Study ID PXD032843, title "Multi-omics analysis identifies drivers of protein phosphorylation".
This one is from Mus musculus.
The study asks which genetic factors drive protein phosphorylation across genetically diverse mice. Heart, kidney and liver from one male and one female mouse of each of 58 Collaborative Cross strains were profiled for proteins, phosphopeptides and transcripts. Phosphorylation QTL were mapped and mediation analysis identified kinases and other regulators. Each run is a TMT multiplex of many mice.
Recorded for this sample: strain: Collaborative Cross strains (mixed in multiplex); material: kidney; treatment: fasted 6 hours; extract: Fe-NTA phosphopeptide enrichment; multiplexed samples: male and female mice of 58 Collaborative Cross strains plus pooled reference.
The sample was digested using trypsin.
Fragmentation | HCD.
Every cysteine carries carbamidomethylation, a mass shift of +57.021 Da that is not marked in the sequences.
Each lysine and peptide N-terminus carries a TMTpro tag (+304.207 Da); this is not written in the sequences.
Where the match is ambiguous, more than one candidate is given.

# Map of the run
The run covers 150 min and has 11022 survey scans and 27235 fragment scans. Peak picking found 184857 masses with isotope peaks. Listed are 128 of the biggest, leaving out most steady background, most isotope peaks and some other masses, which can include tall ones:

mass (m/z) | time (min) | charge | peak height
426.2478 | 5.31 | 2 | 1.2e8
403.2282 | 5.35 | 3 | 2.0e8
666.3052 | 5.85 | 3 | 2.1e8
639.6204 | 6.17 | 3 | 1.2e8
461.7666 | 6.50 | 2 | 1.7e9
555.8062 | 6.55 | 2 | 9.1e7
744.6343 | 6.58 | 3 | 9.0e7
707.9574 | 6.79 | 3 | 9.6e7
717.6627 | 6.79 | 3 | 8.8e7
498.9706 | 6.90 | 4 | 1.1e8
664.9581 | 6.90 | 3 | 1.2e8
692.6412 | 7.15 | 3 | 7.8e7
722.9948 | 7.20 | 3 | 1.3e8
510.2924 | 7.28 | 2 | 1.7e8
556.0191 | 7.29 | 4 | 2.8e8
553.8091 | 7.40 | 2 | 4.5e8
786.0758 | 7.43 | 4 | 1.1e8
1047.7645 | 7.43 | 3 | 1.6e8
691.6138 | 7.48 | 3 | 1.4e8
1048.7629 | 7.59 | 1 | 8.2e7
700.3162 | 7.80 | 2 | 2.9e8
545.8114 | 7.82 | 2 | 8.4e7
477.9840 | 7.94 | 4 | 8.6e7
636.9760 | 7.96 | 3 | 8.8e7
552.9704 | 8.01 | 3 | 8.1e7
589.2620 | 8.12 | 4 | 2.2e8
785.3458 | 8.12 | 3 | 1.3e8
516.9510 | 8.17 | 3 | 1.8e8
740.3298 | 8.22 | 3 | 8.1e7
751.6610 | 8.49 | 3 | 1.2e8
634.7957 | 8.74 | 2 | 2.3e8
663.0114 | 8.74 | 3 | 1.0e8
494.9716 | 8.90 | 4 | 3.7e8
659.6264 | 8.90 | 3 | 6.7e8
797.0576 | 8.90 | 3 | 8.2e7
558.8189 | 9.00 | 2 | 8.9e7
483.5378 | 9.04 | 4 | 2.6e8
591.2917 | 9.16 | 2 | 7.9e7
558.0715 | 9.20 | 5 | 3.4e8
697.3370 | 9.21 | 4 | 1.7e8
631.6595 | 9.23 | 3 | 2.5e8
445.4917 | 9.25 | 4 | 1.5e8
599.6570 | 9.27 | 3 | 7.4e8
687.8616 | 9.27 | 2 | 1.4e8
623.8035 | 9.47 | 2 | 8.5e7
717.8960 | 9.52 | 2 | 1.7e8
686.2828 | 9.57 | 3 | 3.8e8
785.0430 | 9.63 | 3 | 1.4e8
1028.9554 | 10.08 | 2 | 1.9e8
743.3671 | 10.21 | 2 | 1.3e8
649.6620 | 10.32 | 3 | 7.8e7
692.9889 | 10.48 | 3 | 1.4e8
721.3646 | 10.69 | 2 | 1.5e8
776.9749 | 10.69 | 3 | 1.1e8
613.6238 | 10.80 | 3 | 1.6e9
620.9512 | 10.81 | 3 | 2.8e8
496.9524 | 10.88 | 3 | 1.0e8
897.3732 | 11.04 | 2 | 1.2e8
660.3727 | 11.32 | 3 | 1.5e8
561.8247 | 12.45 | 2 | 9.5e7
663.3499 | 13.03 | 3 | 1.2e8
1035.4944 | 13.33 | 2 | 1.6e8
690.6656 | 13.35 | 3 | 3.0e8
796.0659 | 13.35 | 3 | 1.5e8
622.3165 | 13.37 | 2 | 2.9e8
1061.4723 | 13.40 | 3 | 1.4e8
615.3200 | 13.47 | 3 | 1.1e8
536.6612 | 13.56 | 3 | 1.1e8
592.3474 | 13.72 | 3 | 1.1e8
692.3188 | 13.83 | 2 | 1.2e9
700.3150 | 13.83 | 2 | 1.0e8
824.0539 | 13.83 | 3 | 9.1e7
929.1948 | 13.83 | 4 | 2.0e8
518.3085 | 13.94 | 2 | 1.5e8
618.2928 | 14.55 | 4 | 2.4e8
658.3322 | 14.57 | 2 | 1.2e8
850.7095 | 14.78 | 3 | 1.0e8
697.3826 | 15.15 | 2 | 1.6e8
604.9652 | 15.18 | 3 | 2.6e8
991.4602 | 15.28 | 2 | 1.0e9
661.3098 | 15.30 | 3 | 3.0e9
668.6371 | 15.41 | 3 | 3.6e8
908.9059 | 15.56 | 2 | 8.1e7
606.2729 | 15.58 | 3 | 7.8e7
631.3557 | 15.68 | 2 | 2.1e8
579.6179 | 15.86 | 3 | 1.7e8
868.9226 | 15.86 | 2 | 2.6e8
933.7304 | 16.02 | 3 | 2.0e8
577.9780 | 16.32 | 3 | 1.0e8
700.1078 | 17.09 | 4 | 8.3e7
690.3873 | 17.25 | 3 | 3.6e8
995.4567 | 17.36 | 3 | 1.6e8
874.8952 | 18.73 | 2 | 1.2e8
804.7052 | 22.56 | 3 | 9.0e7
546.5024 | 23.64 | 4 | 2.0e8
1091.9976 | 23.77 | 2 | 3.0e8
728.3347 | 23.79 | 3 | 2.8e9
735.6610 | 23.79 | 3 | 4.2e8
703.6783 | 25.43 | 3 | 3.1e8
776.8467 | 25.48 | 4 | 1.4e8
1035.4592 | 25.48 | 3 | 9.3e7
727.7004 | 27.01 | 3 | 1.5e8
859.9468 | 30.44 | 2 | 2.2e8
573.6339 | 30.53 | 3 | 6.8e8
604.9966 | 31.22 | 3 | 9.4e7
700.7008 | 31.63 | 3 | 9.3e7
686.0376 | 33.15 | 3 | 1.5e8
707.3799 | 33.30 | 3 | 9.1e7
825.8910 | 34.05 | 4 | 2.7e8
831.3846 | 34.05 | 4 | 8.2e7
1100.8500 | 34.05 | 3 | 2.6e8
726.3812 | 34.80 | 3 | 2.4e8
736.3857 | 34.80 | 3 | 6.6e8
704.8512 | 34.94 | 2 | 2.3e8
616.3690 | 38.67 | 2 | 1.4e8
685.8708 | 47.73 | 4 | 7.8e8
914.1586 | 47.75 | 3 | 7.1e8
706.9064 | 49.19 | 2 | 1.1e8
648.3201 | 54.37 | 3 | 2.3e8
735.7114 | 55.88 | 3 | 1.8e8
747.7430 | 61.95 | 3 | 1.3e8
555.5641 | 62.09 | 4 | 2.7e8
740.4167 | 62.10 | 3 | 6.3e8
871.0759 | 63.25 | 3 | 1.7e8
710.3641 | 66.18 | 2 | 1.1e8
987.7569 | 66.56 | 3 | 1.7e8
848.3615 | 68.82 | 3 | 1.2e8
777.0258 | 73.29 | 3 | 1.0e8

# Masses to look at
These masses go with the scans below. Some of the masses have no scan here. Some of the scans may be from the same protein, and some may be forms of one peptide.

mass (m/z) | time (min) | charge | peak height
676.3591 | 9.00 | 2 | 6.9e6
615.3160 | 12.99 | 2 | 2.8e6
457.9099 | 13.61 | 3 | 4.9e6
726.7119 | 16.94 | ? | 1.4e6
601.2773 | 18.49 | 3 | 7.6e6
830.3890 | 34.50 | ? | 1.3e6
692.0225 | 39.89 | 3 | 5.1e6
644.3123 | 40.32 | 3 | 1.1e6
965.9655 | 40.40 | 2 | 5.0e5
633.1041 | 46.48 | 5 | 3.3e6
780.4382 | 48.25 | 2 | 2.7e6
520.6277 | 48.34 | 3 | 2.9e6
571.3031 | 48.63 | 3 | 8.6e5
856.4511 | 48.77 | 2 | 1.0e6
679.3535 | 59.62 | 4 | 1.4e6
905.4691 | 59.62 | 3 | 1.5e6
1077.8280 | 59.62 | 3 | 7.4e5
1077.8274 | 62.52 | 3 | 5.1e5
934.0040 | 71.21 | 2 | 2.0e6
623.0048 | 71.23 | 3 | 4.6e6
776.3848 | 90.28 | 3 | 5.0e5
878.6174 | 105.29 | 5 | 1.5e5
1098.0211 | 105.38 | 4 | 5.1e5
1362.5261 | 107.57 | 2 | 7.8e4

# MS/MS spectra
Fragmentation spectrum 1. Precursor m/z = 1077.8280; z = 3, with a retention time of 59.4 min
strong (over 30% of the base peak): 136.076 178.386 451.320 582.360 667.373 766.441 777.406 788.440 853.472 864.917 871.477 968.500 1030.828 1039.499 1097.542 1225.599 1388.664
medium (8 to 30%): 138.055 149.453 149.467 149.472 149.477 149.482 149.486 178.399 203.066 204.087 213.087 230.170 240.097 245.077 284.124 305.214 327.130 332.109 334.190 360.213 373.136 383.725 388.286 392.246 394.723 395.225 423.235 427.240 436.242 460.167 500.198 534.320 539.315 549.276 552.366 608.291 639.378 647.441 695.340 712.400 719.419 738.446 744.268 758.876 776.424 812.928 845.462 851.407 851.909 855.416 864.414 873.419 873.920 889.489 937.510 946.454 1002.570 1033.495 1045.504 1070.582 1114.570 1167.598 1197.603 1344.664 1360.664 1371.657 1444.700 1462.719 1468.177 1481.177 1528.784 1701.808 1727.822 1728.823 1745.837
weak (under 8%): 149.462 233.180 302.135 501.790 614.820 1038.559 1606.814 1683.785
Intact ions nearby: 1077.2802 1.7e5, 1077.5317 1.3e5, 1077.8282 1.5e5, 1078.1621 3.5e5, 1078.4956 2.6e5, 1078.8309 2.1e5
What each peak is:
136.076  imm. Y
203.066  internal-SD
213.087  internal-PD
245.077  internal-DE
284.124  internal-PDA
302.135  internal-VSD
305.214  intact tag
332.109  internal-SDE
360.213  y3++
373.136  internal-DEQ
392.246  b1
394.723  y4-H3PO4++
451.320  y1
460.167  internal-SDEQ
500.198  internal-PDATD
501.790  y6-H3PO4++
539.315  b2
582.360  y2
608.291  y7++
639.378  a3
667.373  b3
719.419  y3
738.446  a4
766.441  b4
788.440  y4-H3PO4
853.472  b5
873.419  y13-H3PO4++
873.920  y13-H3PO4++ 13C
889.489  y5-H3PO4
968.500  b6
1002.570  y6-H3PO4
1097.542  b7
1197.603  a8
1225.599  b8
1360.664  a9
1388.664  b9
1462.719  y10-H3PO4
1745.837  y13-H3PO4
Assignment: SFQVSDEQYPDATDEDLTS[Phospho]HMK (prob. 98%)
Source protein: Osteopontin (Spp1, P10923)

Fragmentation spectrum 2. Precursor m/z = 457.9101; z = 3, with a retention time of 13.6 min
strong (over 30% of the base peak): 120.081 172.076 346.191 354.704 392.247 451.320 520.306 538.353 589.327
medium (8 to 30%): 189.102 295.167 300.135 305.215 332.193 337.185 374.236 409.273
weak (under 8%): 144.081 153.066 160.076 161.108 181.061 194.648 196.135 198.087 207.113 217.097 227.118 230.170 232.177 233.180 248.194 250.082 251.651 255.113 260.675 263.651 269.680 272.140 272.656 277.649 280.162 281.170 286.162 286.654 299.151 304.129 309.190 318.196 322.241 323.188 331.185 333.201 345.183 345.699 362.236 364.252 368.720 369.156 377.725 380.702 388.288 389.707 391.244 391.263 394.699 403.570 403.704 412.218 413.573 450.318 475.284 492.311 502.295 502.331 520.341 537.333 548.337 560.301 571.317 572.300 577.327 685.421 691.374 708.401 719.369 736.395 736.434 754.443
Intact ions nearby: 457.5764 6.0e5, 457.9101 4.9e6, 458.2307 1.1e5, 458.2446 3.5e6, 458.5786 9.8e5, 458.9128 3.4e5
What each peak is: -
Assignment: no peptide assigned

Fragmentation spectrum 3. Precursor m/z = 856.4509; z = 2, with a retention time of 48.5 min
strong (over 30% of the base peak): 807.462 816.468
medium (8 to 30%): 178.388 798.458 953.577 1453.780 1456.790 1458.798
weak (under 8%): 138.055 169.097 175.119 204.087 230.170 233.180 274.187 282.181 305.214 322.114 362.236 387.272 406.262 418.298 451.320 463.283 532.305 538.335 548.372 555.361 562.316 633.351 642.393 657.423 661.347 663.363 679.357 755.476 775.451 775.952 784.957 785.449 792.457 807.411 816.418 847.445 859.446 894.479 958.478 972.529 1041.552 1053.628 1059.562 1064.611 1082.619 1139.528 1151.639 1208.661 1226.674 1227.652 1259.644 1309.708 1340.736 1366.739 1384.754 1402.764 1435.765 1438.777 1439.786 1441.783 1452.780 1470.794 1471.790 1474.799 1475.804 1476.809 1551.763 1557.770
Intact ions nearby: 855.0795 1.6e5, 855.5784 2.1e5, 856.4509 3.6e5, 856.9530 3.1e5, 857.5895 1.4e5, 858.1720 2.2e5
What each peak is:
169.097  internal-PA
175.119  y1
274.187  y2
282.181  internal-PAL
305.214  intact tag
387.272  y3
406.262  b1
463.283  b2
532.305  b3-H3PO4
538.335  y5-NH3
555.361  y5
642.393  y6
661.347  b4-H3PO4
755.476  y7
807.462  precursor-H3PO4++
847.445  precursor-H2O++
859.446  b6-H3PO4
953.577  y9
972.529  b7-H3PO4
1059.562  b8-H3PO4
1064.611  y10-H2O
1082.619  y10
1139.528  b8-H2O
1151.639  y11-H3PO4
1208.661  y12-H3PO4
1227.652  b10-H3PO4
1340.736  b11-H3PO4
Assignment: TGS[Phospho]EPTLSPALVR (prob. 99%)
Source protein: Breast cancer anti-estrogen resistance protein 3 homolog (Bcar3, Q9QZK2)

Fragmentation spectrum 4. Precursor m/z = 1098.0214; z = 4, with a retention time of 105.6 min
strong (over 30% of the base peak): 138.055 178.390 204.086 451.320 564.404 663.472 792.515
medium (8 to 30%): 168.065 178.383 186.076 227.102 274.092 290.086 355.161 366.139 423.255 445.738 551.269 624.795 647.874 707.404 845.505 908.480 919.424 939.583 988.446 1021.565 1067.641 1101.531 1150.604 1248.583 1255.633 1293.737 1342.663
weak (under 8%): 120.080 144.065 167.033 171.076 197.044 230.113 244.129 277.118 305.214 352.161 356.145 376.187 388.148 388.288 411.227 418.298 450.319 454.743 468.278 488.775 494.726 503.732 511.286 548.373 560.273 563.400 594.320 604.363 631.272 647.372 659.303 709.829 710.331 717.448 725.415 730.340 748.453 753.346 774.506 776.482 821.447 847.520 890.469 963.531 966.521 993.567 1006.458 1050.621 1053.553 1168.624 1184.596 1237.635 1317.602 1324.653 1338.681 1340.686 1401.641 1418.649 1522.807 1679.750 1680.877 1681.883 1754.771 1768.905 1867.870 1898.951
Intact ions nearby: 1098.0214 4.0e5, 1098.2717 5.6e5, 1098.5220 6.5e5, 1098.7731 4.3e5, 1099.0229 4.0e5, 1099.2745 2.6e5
What each peak is:
120.080  imm. F
227.102  internal-PE
230.113  internal-TQ
277.118  internal-FE
305.214  intact tag
355.161  internal-PEQ
376.187  internal-FEV
388.148  internal-GTDN
451.320  y1
468.278  b1
564.404  y2
594.320  b3-H3PO4
631.272  internal-PEQFE
647.372  y8++
663.472  y3
707.404  b4-H3PO4
730.340  internal-PEQFEV
774.506  y4-H2O
792.515  y4
821.447  b5-H3PO4
908.480  b6-H3PO4
919.424  b5
939.583  y5
988.446  b6-H2O
1006.458  b6
1021.565  b7-H3PO4
1050.621  y6-NH3
1067.641  y6
1101.531  b7-H2O
1150.604  b8-H3PO4
1237.635  b9-H3PO4
1248.583  b8
1293.737  y8
1317.602  b9-H2O
1338.681  b10-H3PO4
1418.649  b10-H2O
1522.807  y10
1679.750  b13-H2O
1680.877  y12
1681.883  y12 13C
1754.771  b14
1867.870  b15
1898.951  y14
Assignment: YGS[Phospho]LNSLESTSSSGIGSYSTQMSGTDNPEQFEVLK (prob. 99%)
Source protein: Brefeldin A-inhibited guanine nucleotide-exchange protein 1 (Arfgef1, G3X9K3)

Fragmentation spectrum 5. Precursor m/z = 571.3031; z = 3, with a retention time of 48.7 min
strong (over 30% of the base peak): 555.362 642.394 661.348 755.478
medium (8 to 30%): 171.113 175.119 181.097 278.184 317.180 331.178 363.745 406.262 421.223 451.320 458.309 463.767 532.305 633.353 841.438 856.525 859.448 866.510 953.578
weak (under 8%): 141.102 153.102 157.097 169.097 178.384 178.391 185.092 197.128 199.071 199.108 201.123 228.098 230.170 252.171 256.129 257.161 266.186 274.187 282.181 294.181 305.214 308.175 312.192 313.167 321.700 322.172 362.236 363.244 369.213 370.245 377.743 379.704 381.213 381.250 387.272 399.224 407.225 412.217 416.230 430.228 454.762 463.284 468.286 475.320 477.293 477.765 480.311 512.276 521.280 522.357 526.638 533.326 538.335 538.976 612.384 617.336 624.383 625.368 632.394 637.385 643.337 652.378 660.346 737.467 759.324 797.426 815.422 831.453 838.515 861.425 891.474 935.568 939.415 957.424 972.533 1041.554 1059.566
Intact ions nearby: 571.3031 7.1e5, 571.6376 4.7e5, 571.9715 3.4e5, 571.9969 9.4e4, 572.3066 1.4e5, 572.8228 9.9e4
Same neutral mass as scan 3, in a different charge state and at about the same time. Recurring here: that scan's b2, y1, y2, y3, y5, y6, y7 and y9.
What each peak is:
141.102  internal-PA-CO
157.097  internal-SP-CO
169.097  internal-PA
171.113  internal-PT-CO
175.119  y1
181.097  internal-PT-H2O
185.092  internal-SP
199.108  internal-PT
201.123  internal-LS
256.129  internal-SPA
257.161  y2-NH3
274.187  y2
278.184  y5++
282.181  internal-PAL
294.181  internal-PTL-H2O
305.214  intact tag
312.192  internal-PTL
321.700  y6++
369.213  internal-LSPA
370.245  y3-NH3
381.250  internal-PALV
387.272  y3
399.224  internal-PTLS
406.262  b1
458.309  y4
463.284  b2
468.286  y9-H2O++
477.293  y9++
532.305  b3-H3PO4
538.335  y5-NH3
555.362  y5
624.383  y6-H2O
625.368  y6-NH3
642.394  y6
661.348  b4-H3PO4
737.467  y7-H2O
755.478  y7
759.324  b4
838.515  y8-H2O
856.525  y8
859.448  b6-H3PO4
935.568  y9-H2O
939.415  b6-H2O
953.578  y9
957.424  b6
972.533  b7-H3PO4
1059.566  b8-H3PO4
Assignment: TGS[Phospho]EPTLSPALVR (prob. 99%)
Source protein: Breast cancer anti-estrogen resistance protein 3 homolog (Bcar3, Q9QZK2)

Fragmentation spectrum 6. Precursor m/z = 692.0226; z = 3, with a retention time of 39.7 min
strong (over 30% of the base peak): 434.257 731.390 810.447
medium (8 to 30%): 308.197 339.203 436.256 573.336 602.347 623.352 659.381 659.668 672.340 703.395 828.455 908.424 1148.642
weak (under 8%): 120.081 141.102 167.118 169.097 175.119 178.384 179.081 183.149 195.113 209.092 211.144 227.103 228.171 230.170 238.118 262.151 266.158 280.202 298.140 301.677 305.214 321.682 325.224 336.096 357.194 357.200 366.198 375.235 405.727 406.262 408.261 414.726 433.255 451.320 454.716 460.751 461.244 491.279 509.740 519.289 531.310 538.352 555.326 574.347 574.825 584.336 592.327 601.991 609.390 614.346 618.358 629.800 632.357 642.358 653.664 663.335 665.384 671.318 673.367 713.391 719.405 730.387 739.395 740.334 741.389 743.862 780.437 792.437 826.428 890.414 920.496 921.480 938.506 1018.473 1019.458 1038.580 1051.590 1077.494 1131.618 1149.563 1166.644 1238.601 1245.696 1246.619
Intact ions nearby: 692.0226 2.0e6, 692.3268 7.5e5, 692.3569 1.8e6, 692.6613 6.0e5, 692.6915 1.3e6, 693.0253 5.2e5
What each peak is:
141.102  internal-PA-CO
167.118  internal-PP-CO
169.097  internal-PA
175.119  y1
183.149  internal-PL-CO
195.113  internal-PP
209.092  internal-EP-H2O
211.144  internal-PL
227.103  internal-EP
262.151  y2
298.140  internal-PAE
305.214  intact tag
308.197  internal-PPL
321.682  y6-H3PO4++
336.096  internal-PAS[Phospho]
339.203  internal-PLQ
357.200  y7-H3PO4++
375.235  y3
405.727  y8-H3PO4++
406.262  a1
434.257  b1
436.256  internal-PPLQ
454.716  y8++
509.740  y9-H2O++
531.310  b2
555.326  y5-H2O
573.336  y5
574.347  a3
574.825  y11-H3PO4++
584.336  b3-H2O
602.347  b3
623.352  y12-H3PO4++
642.358  y6-H3PO4
663.335  y12-H2O++
672.340  y12++
703.395  a4
731.390  b4
740.334  y6
890.414  y8-H2O
908.424  y8
938.506  y9-H3PO4
1018.473  y9-H2O
1019.458  y9-NH3
1038.580  b7
1051.590  y10-H3PO4
1149.563  y10
1166.644  b8
1246.619  y11
Assignment: EPAEPPLQPAS[Phospho]PTLSR (prob. 99%)
Source protein: Serine/threonine-protein kinase WNK4 (Wnk4, Q80UE6)

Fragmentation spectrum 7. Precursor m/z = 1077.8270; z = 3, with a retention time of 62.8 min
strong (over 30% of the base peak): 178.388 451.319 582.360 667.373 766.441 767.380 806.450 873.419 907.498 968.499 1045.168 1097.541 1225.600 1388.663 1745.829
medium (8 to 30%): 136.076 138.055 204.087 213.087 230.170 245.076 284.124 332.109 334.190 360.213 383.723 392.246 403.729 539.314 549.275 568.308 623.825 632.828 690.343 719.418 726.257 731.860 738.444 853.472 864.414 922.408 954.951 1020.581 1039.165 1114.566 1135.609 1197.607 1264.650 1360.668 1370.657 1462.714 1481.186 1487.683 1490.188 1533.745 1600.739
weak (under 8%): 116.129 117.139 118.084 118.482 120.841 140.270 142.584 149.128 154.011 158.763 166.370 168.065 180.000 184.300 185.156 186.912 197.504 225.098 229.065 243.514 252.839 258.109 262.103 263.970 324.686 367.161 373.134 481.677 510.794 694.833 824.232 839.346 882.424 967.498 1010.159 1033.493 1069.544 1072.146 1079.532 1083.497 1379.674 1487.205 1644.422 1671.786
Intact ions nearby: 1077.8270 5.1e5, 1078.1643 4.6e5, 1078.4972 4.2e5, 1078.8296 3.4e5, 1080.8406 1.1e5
Same precursor as scan 1, but 3 min later. A modification may sit on another residue here, which would move the fragments between the two sites. Recurring here: that scan's b6, b7, b8, b9, y1, y2, y3 and y3++.
What each peak is:
136.076  imm. Y
213.087  internal-PD
225.098  internal-SH
245.076  internal-DE
258.109  internal-EQ
284.124  internal-PDA
332.109  internal-SDE
360.213  y3++
373.134  internal-DEQ
392.246  b1
403.729  y4++
451.319  y1
510.794  y6++
539.314  b2
568.308  y7++
582.360  y2
623.825  y8-H2O++
632.828  y8++
667.373  b3
690.343  y9++
719.418  y3
731.860  y10-H3PO4++
738.444  a4
766.441  b4
767.380  y11-H3PO4++
806.450  y4
853.472  b5
873.419  y13-H3PO4++
907.498  y5
922.408  y13++
954.951  y14-H3PO4++
968.499  b6
1020.581  y6
1045.168  precursor-H3PO4+++
1069.544  a7
1072.146  precursor-NH3+++
1079.532  b7-H2O
1083.497  y16-H3PO4++
1097.541  b7
1135.609  y7
1197.607  a8
1225.600  b8
1264.650  y8
1360.668  a9
1370.657  b9-H2O
1379.674  y9
1388.663  b9
1462.714  y10-H3PO4
1533.745  y11-H3PO4
1600.739  b11
1671.786  b12
1745.829  y13-H3PO4
Assignment: SFQVSDEQYPDAT[Phospho]DEDLTSHMK (prob. 99%)
Source protein: Osteopontin (Spp1, P10923)

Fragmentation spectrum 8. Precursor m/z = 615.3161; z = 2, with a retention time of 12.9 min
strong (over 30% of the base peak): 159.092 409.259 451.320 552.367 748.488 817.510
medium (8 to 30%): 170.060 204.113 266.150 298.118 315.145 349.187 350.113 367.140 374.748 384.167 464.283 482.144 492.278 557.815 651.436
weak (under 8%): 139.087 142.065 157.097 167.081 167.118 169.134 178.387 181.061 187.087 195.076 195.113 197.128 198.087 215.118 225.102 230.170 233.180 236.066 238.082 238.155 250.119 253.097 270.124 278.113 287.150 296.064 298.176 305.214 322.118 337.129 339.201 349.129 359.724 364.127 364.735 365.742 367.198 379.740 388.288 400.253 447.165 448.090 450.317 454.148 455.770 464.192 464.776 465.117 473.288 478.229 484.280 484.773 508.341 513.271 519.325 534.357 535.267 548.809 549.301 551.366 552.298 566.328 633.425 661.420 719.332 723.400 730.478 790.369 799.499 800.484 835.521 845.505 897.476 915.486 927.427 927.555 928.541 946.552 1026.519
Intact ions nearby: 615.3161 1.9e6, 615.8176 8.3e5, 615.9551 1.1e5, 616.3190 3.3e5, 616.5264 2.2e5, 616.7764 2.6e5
What each peak is: -
Assignment: unknown

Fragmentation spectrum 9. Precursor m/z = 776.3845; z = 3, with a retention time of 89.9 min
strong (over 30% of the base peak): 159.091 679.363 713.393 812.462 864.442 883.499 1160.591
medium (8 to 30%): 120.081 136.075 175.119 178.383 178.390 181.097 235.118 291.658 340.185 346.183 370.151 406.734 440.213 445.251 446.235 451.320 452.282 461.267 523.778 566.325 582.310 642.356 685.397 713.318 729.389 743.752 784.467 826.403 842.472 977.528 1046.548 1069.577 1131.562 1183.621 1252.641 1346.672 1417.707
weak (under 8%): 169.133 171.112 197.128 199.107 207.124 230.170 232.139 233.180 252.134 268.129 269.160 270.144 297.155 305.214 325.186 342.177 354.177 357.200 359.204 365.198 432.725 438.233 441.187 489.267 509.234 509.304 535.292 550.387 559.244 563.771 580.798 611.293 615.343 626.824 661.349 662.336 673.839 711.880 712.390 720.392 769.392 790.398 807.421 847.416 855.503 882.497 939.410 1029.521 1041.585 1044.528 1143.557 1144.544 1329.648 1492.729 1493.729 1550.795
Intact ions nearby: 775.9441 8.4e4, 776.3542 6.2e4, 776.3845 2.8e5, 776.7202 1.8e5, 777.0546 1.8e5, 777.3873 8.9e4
What each peak is:
120.081  imm. F
159.091  imm. W
171.112  internal-VA
175.119  y1
207.124  internal-PH-CO
232.139  y2
235.118  internal-PH
291.658  y5++
305.214  intact tag
340.185  y6++
346.183  y3
432.725  y8++
445.251  y4
452.282  b1
489.267  y9++
509.304  b2
523.778  y10-H3PO4++
566.325  b3
580.798  y11-H3PO4++
582.310  y5
662.336  y6-NH3
673.839  y12-H3PO4++
679.363  y6
685.397  a4
713.393  b4
784.467  a5
790.398  y7-NH3
807.421  y7
812.462  b5
847.416  y8-NH3
855.503  a6
864.442  y8
883.499  b6
977.528  y9
1041.585  a7
1046.548  y10-H3PO4
1069.577  b7
1160.591  y11-H3PO4
1183.621  b8
1252.641  b9-H3PO4
1346.672  y12-H3PO4
1417.707  y13-H3PO4
1550.795  b12-H3PO4
Assignment: FGGFVAWNS[Phospho]LGQPHVNGR (prob. 99%)
Source protein: Protein phosphatase Mn(2+)-dependent 1K (Ppm1k, Q8BXN7)

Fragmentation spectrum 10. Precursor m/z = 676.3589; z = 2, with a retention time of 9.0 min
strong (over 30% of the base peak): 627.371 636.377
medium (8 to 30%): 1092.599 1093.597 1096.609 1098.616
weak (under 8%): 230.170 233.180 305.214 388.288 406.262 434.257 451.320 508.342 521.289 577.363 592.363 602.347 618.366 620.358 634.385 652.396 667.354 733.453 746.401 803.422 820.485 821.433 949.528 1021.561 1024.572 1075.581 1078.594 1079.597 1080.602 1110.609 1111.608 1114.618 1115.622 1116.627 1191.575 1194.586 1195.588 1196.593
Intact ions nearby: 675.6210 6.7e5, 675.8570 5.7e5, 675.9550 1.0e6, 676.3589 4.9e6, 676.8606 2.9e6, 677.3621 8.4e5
What each peak is:
305.214  intact tag
406.262  a1
434.257  b1
451.320  y1
508.342  y2
521.289  b2
577.363  y3-H3PO4
592.363  a3
602.347  b3-H2O
620.358  b3
627.371  precursor-H3PO4++
634.385  y4-H3PO4
667.354  precursor-H2O++
733.453  y5-H3PO4
746.401  b5-H3PO4
803.422  b6-H3PO4
820.485  y6-H3PO4
Assignment: ESVGS[Phospho]GK (prob. 99%)
Source protein: Aldo-keto reductase family 1 member A1 (Akr1a1, Q9JII6)

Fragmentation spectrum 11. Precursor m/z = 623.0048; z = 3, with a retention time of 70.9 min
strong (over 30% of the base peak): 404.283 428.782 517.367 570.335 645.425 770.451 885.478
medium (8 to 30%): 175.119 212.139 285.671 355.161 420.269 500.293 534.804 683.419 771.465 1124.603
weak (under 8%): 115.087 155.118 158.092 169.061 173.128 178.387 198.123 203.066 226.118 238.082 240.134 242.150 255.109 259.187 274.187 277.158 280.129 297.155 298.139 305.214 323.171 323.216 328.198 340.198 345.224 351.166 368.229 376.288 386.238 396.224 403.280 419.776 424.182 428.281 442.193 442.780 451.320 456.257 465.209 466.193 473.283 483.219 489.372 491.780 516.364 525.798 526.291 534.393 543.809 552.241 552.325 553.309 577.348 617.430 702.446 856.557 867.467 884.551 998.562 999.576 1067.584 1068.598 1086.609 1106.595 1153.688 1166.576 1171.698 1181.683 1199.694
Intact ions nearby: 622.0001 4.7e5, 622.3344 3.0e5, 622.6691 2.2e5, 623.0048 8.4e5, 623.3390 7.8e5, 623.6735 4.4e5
What each peak is:
158.092  y1-NH3
175.119  y1
198.123  internal-PQ-CO
203.066  internal-DS
226.118  internal-PQ
242.150  internal-IQ
274.187  y2
277.158  y5-NH3++
285.671  y5++
297.155  internal-PQA
305.214  intact tag
328.198  y3-NH3
345.224  y3
376.288  a1
396.224  internal-PQAV
404.283  b1
456.257  y4-NH3
473.283  y4
489.372  a2
517.367  b2
553.309  y5-NH3
570.335  y5
617.430  a3
645.425  b3
683.419  y6
702.446  b4
770.451  y7
771.465  b5-H3PO4
867.467  y8-H2O
884.551  b6-H3PO4
885.478  y8
998.562  y9
999.576  b7-H3PO4
1067.584  y10-H3PO4
1086.609  b8-H3PO4
1124.603  y11-H3PO4
1166.576  b8-H2O
1199.694  b9-H3PO4
Assignment: VIQGS[Phospho]LDSLPQAVR (prob. 99%)
Source protein: Phosphoenolpyruvate carboxykinase, cytosolic [GTP] (Pck1, Q9Z2V4)

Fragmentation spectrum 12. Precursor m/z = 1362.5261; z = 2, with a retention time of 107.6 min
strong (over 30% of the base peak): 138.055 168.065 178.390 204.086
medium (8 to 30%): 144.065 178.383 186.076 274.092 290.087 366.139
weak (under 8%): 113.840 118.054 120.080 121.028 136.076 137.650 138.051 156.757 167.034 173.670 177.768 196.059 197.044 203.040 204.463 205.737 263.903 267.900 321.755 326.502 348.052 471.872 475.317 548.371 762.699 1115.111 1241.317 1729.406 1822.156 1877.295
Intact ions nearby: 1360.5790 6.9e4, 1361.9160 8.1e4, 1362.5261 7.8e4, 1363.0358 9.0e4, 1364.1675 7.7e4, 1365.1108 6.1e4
What each peak is: -
Assignment: unidentified

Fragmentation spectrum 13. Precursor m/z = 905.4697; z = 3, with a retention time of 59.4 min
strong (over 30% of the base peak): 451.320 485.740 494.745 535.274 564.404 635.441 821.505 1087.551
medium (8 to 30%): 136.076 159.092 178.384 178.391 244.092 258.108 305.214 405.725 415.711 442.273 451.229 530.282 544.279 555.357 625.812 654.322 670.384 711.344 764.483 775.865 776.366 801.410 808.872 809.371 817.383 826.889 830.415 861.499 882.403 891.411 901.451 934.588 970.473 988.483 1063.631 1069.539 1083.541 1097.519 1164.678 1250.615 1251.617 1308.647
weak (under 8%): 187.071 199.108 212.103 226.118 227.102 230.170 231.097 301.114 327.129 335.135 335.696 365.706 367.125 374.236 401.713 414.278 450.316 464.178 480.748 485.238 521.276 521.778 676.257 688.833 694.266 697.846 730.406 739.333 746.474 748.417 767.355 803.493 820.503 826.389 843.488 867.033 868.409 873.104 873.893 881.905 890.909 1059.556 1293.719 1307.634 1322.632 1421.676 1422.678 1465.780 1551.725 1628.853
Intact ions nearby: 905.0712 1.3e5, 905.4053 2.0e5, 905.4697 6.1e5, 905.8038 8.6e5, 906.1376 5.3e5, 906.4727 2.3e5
What each peak is:
136.076  imm. Y
187.071  internal-GE
231.097  internal-ET
244.092  internal-NE
258.108  internal-GEA
301.114  internal-GNE
305.214  intact tag
335.135  internal-YGN
335.696  b3++
374.236  y4-NH3++
414.278  a1
415.711  b4++
442.273  b1
451.229  b5++
451.320  y1
464.178  internal-YGNE
485.740  b6-H2O++
494.745  b6++
535.274  b7-H2O++
544.279  b7++
555.357  b2
564.404  y2
625.812  b8++
635.441  y3
654.322  b9++
670.384  b3
711.344  b10++
746.474  y4-H2O
764.483  y4
767.355  b11-NH3++
775.865  b11++
776.366  b11++ 13C
803.493  y5-H2O
817.383  b12-H2O++
821.505  y5
826.389  b12++
826.889  b12++ 13C
830.415  b4
881.905  b13-H2O++
882.403  b13-NH3++
890.909  b13++
891.411  b13++ 13C
901.451  b5
934.588  y6
970.473  b6-H2O
988.483  b6
1059.556  a7
1063.631  y7
1069.539  b7-H2O
1087.551  b7
1164.678  y8
1250.615  b8
1251.617  b8 13C
1293.719  y9
1307.634  b9
1421.676  b10
1422.678  b10 13C
Assignment: HIDCASVYGNETEIGEALK (prob. 99%)
Source protein: Aldo-keto reductase family 1 member A1 (Akr1a1, Q9JII6)

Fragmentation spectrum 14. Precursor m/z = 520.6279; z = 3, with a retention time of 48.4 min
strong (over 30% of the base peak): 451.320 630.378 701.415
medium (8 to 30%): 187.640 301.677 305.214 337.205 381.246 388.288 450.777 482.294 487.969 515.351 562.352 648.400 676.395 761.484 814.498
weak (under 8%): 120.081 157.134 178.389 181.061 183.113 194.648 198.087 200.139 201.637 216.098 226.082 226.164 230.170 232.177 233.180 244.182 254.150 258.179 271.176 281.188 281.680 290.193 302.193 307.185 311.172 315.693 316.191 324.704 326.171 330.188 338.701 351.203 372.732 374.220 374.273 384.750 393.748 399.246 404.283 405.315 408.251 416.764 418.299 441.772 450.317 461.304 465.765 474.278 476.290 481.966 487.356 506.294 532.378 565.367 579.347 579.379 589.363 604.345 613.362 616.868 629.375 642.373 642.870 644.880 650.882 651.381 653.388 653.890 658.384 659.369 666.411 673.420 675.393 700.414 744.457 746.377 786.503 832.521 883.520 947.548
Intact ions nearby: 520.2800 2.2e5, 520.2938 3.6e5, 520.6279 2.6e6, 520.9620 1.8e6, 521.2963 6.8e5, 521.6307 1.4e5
What each peak is:
226.164  y1++
281.680  y2-NH3++
290.193  y2++
305.214  intact tag
324.704  y3-H3PO4++
374.273  a1
381.246  y4-H3PO4++
416.764  y5-H3PO4++
451.320  y1
474.278  y6-H3PO4++
487.356  a2
487.969  precursor-H3PO4+++
515.351  b2
562.352  y2-NH3
579.379  y2
630.378  b3
648.400  y3-H3PO4
673.420  a4
701.415  b4
746.377  y3
761.484  y4-H3PO4
786.503  a5
814.498  b5
832.521  y5-H3PO4
883.520  b6-H3PO4
947.548  y6-H3PO4
Assignment: PLDAIS[Phospho]QK (prob. 99%)
Source protein: Brefeldin A-inhibited guanine nucleotide-exchange protein 1 (Arfgef1, G3X9K3)

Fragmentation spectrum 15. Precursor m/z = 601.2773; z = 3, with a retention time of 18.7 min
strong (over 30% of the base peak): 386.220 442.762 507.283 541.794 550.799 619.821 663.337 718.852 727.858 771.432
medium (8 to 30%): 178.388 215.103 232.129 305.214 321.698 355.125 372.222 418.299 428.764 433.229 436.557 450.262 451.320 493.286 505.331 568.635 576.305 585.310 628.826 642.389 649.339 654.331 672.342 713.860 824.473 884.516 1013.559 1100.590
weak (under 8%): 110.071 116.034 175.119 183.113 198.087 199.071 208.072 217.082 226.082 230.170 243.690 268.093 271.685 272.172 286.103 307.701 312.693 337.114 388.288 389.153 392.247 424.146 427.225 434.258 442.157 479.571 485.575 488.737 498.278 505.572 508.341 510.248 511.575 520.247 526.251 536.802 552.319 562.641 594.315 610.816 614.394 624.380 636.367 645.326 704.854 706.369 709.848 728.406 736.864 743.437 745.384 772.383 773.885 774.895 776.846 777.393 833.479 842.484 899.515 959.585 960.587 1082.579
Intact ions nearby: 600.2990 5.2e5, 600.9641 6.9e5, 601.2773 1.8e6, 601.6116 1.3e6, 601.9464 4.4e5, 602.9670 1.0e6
What each peak is:
110.071  imm. H
116.034  y1-NH3
199.071  internal-ES-H2O
215.103  y2-NH3
217.082  internal-ES
232.129  y2
305.214  intact tag
312.693  b3-H2O++
321.698  b3++
386.220  b4++
418.299  b1
442.762  b5++
498.278  b6-H2O++
505.331  b2
507.283  b6++
541.794  b7-H2O++
550.799  b7++
585.310  b8-H2O++
594.315  b8++
614.394  a3
624.380  b3-H2O
628.826  b9-H3PO4++
642.389  b3
672.342  b10-H3PO4++
736.864  b11-H3PO4++
743.437  a4
771.432  b4
776.846  b11-H2O++
884.516  b5
1013.559  b6
1082.579  b7-H2O
1100.590  b7
Assignment: ISHELESSS[Phospho]SEVN (prob. 60%); ISHELESS[Phospho]SSEVN (prob. 30%); ISHELESSSS[Phospho]EVN (prob. 5%)
The site of the modification is ambiguous.
Source protein: Osteopontin (Spp1, P10923)

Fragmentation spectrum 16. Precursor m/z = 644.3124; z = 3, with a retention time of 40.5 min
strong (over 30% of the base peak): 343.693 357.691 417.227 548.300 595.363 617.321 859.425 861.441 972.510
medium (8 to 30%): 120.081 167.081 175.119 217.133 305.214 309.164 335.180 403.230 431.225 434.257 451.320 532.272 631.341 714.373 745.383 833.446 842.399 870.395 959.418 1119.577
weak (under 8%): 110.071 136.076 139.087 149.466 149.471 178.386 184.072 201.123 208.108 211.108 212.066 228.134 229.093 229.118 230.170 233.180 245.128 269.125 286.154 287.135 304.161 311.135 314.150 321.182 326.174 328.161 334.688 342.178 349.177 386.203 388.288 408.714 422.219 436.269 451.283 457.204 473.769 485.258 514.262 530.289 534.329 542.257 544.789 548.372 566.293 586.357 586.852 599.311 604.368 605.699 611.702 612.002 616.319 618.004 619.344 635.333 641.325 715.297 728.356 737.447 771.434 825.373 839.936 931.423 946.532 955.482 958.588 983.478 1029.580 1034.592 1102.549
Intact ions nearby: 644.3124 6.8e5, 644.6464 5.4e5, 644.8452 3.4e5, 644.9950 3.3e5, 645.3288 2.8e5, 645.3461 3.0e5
What each peak is:
120.081  imm. F
175.119  y1
201.123  internal-VE-CO
211.108  internal-VE-H2O
217.133  internal-PF-CO
228.134  internal-IN
229.093  internal-NN
229.118  internal-VE
245.128  internal-PF
286.154  y2-H2O
287.135  y2-NH3
304.161  y2
305.214  intact tag
328.161  internal-NNV
342.178  internal-INN
386.203  y3-NH3
403.230  y3
434.257  b1
457.204  internal-NNVE
514.262  y4-H2O
530.289  b2-H2O
532.272  y4
548.300  b2
617.321  b3-H3PO4
631.341  y5
714.373  b4-H3PO4
715.297  b3
728.356  y6-NH3
745.383  y6
842.399  y7-NH3
859.425  y7
861.441  b5-H3PO4
931.423  a5
955.482  y8-NH3
959.418  b5
972.510  y8
1102.549  y9-NH3
1119.577  y9
Assignment: ENS[Phospho]PFINNVEVER (prob. 99%)
Source protein: Solute carrier family 12 member 7 (Slc12a7, Q9WVL3)

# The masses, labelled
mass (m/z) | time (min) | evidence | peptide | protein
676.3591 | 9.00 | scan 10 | ESVGS[Phospho]GK | Akr1a1
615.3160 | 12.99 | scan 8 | unlabelled | -
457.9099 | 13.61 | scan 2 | unlabelled | -
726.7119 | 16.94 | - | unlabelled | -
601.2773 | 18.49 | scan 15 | ISHELESSS[Phospho]SEVN (site uncertain) | Spp1
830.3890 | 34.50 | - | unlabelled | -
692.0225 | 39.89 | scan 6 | EPAEPPLQPAS[Phospho]PTLSR | Wnk4
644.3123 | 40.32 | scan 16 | ENS[Phospho]PFINNVEVER | Slc12a7
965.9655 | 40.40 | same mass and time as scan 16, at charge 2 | ENS[Phospho]PFINNVEVER | Slc12a7
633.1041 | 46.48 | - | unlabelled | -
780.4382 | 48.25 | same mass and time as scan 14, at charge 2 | PLDAIS[Phospho]QK | Arfgef1
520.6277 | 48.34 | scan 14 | PLDAIS[Phospho]QK | Arfgef1
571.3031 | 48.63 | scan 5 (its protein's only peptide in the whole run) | TGS[Phospho]EPTLSPALVR | Bcar3 (rests on one peptide)
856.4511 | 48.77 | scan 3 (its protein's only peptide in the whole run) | TGS[Phospho]EPTLSPALVR | Bcar3 (rests on one peptide)
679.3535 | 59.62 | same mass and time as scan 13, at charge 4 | HIDCASVYGNETEIGEALK | Akr1a1
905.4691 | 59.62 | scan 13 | HIDCASVYGNETEIGEALK | Akr1a1
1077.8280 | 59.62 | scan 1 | SFQVSDEQYPDATDEDLTS[Phospho]HMK | Spp1
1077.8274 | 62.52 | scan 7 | SFQVSDEQYPDAT[Phospho]DEDLTSHMK | Spp1
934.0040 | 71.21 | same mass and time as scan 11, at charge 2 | VIQGS[Phospho]LDSLPQAVR | Pck1
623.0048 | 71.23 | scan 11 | VIQGS[Phospho]LDSLPQAVR | Pck1
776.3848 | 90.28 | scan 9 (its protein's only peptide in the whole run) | FGGFVAWNS[Phospho]LGQPHVNGR | Ppm1k (rests on one peptide)
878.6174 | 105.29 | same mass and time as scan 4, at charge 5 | YGS[Phospho]LNSLESTSSSGIGSYSTQMSGTDNPEQFEVLK | Arfgef1
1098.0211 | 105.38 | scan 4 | YGS[Phospho]LNSLESTSSSGIGSYSTQMSGTDNPEQFEVLK | Arfgef1
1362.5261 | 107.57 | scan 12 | unlabelled | -

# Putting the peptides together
- Scans 1, 7 and 15: 2 peptides of Osteopontin (Spp1, P10923). These scans cover residues 158-179 and 282-294 of its 294 residues.
- Scans 4 and 14: 2 peptides of Brefeldin A-inhibited guanine nucleotide-exchange protein 1 (Arfgef1, G3X9K3). These scans cover residues 659-693 and 1558-1565 of its 1846 residues.
- Scans 10 and 13: 2 peptides of Aldo-keto reductase family 1 member A1 (Akr1a1, Q9JII6). These scans cover residues 43-68 of its 325 residues.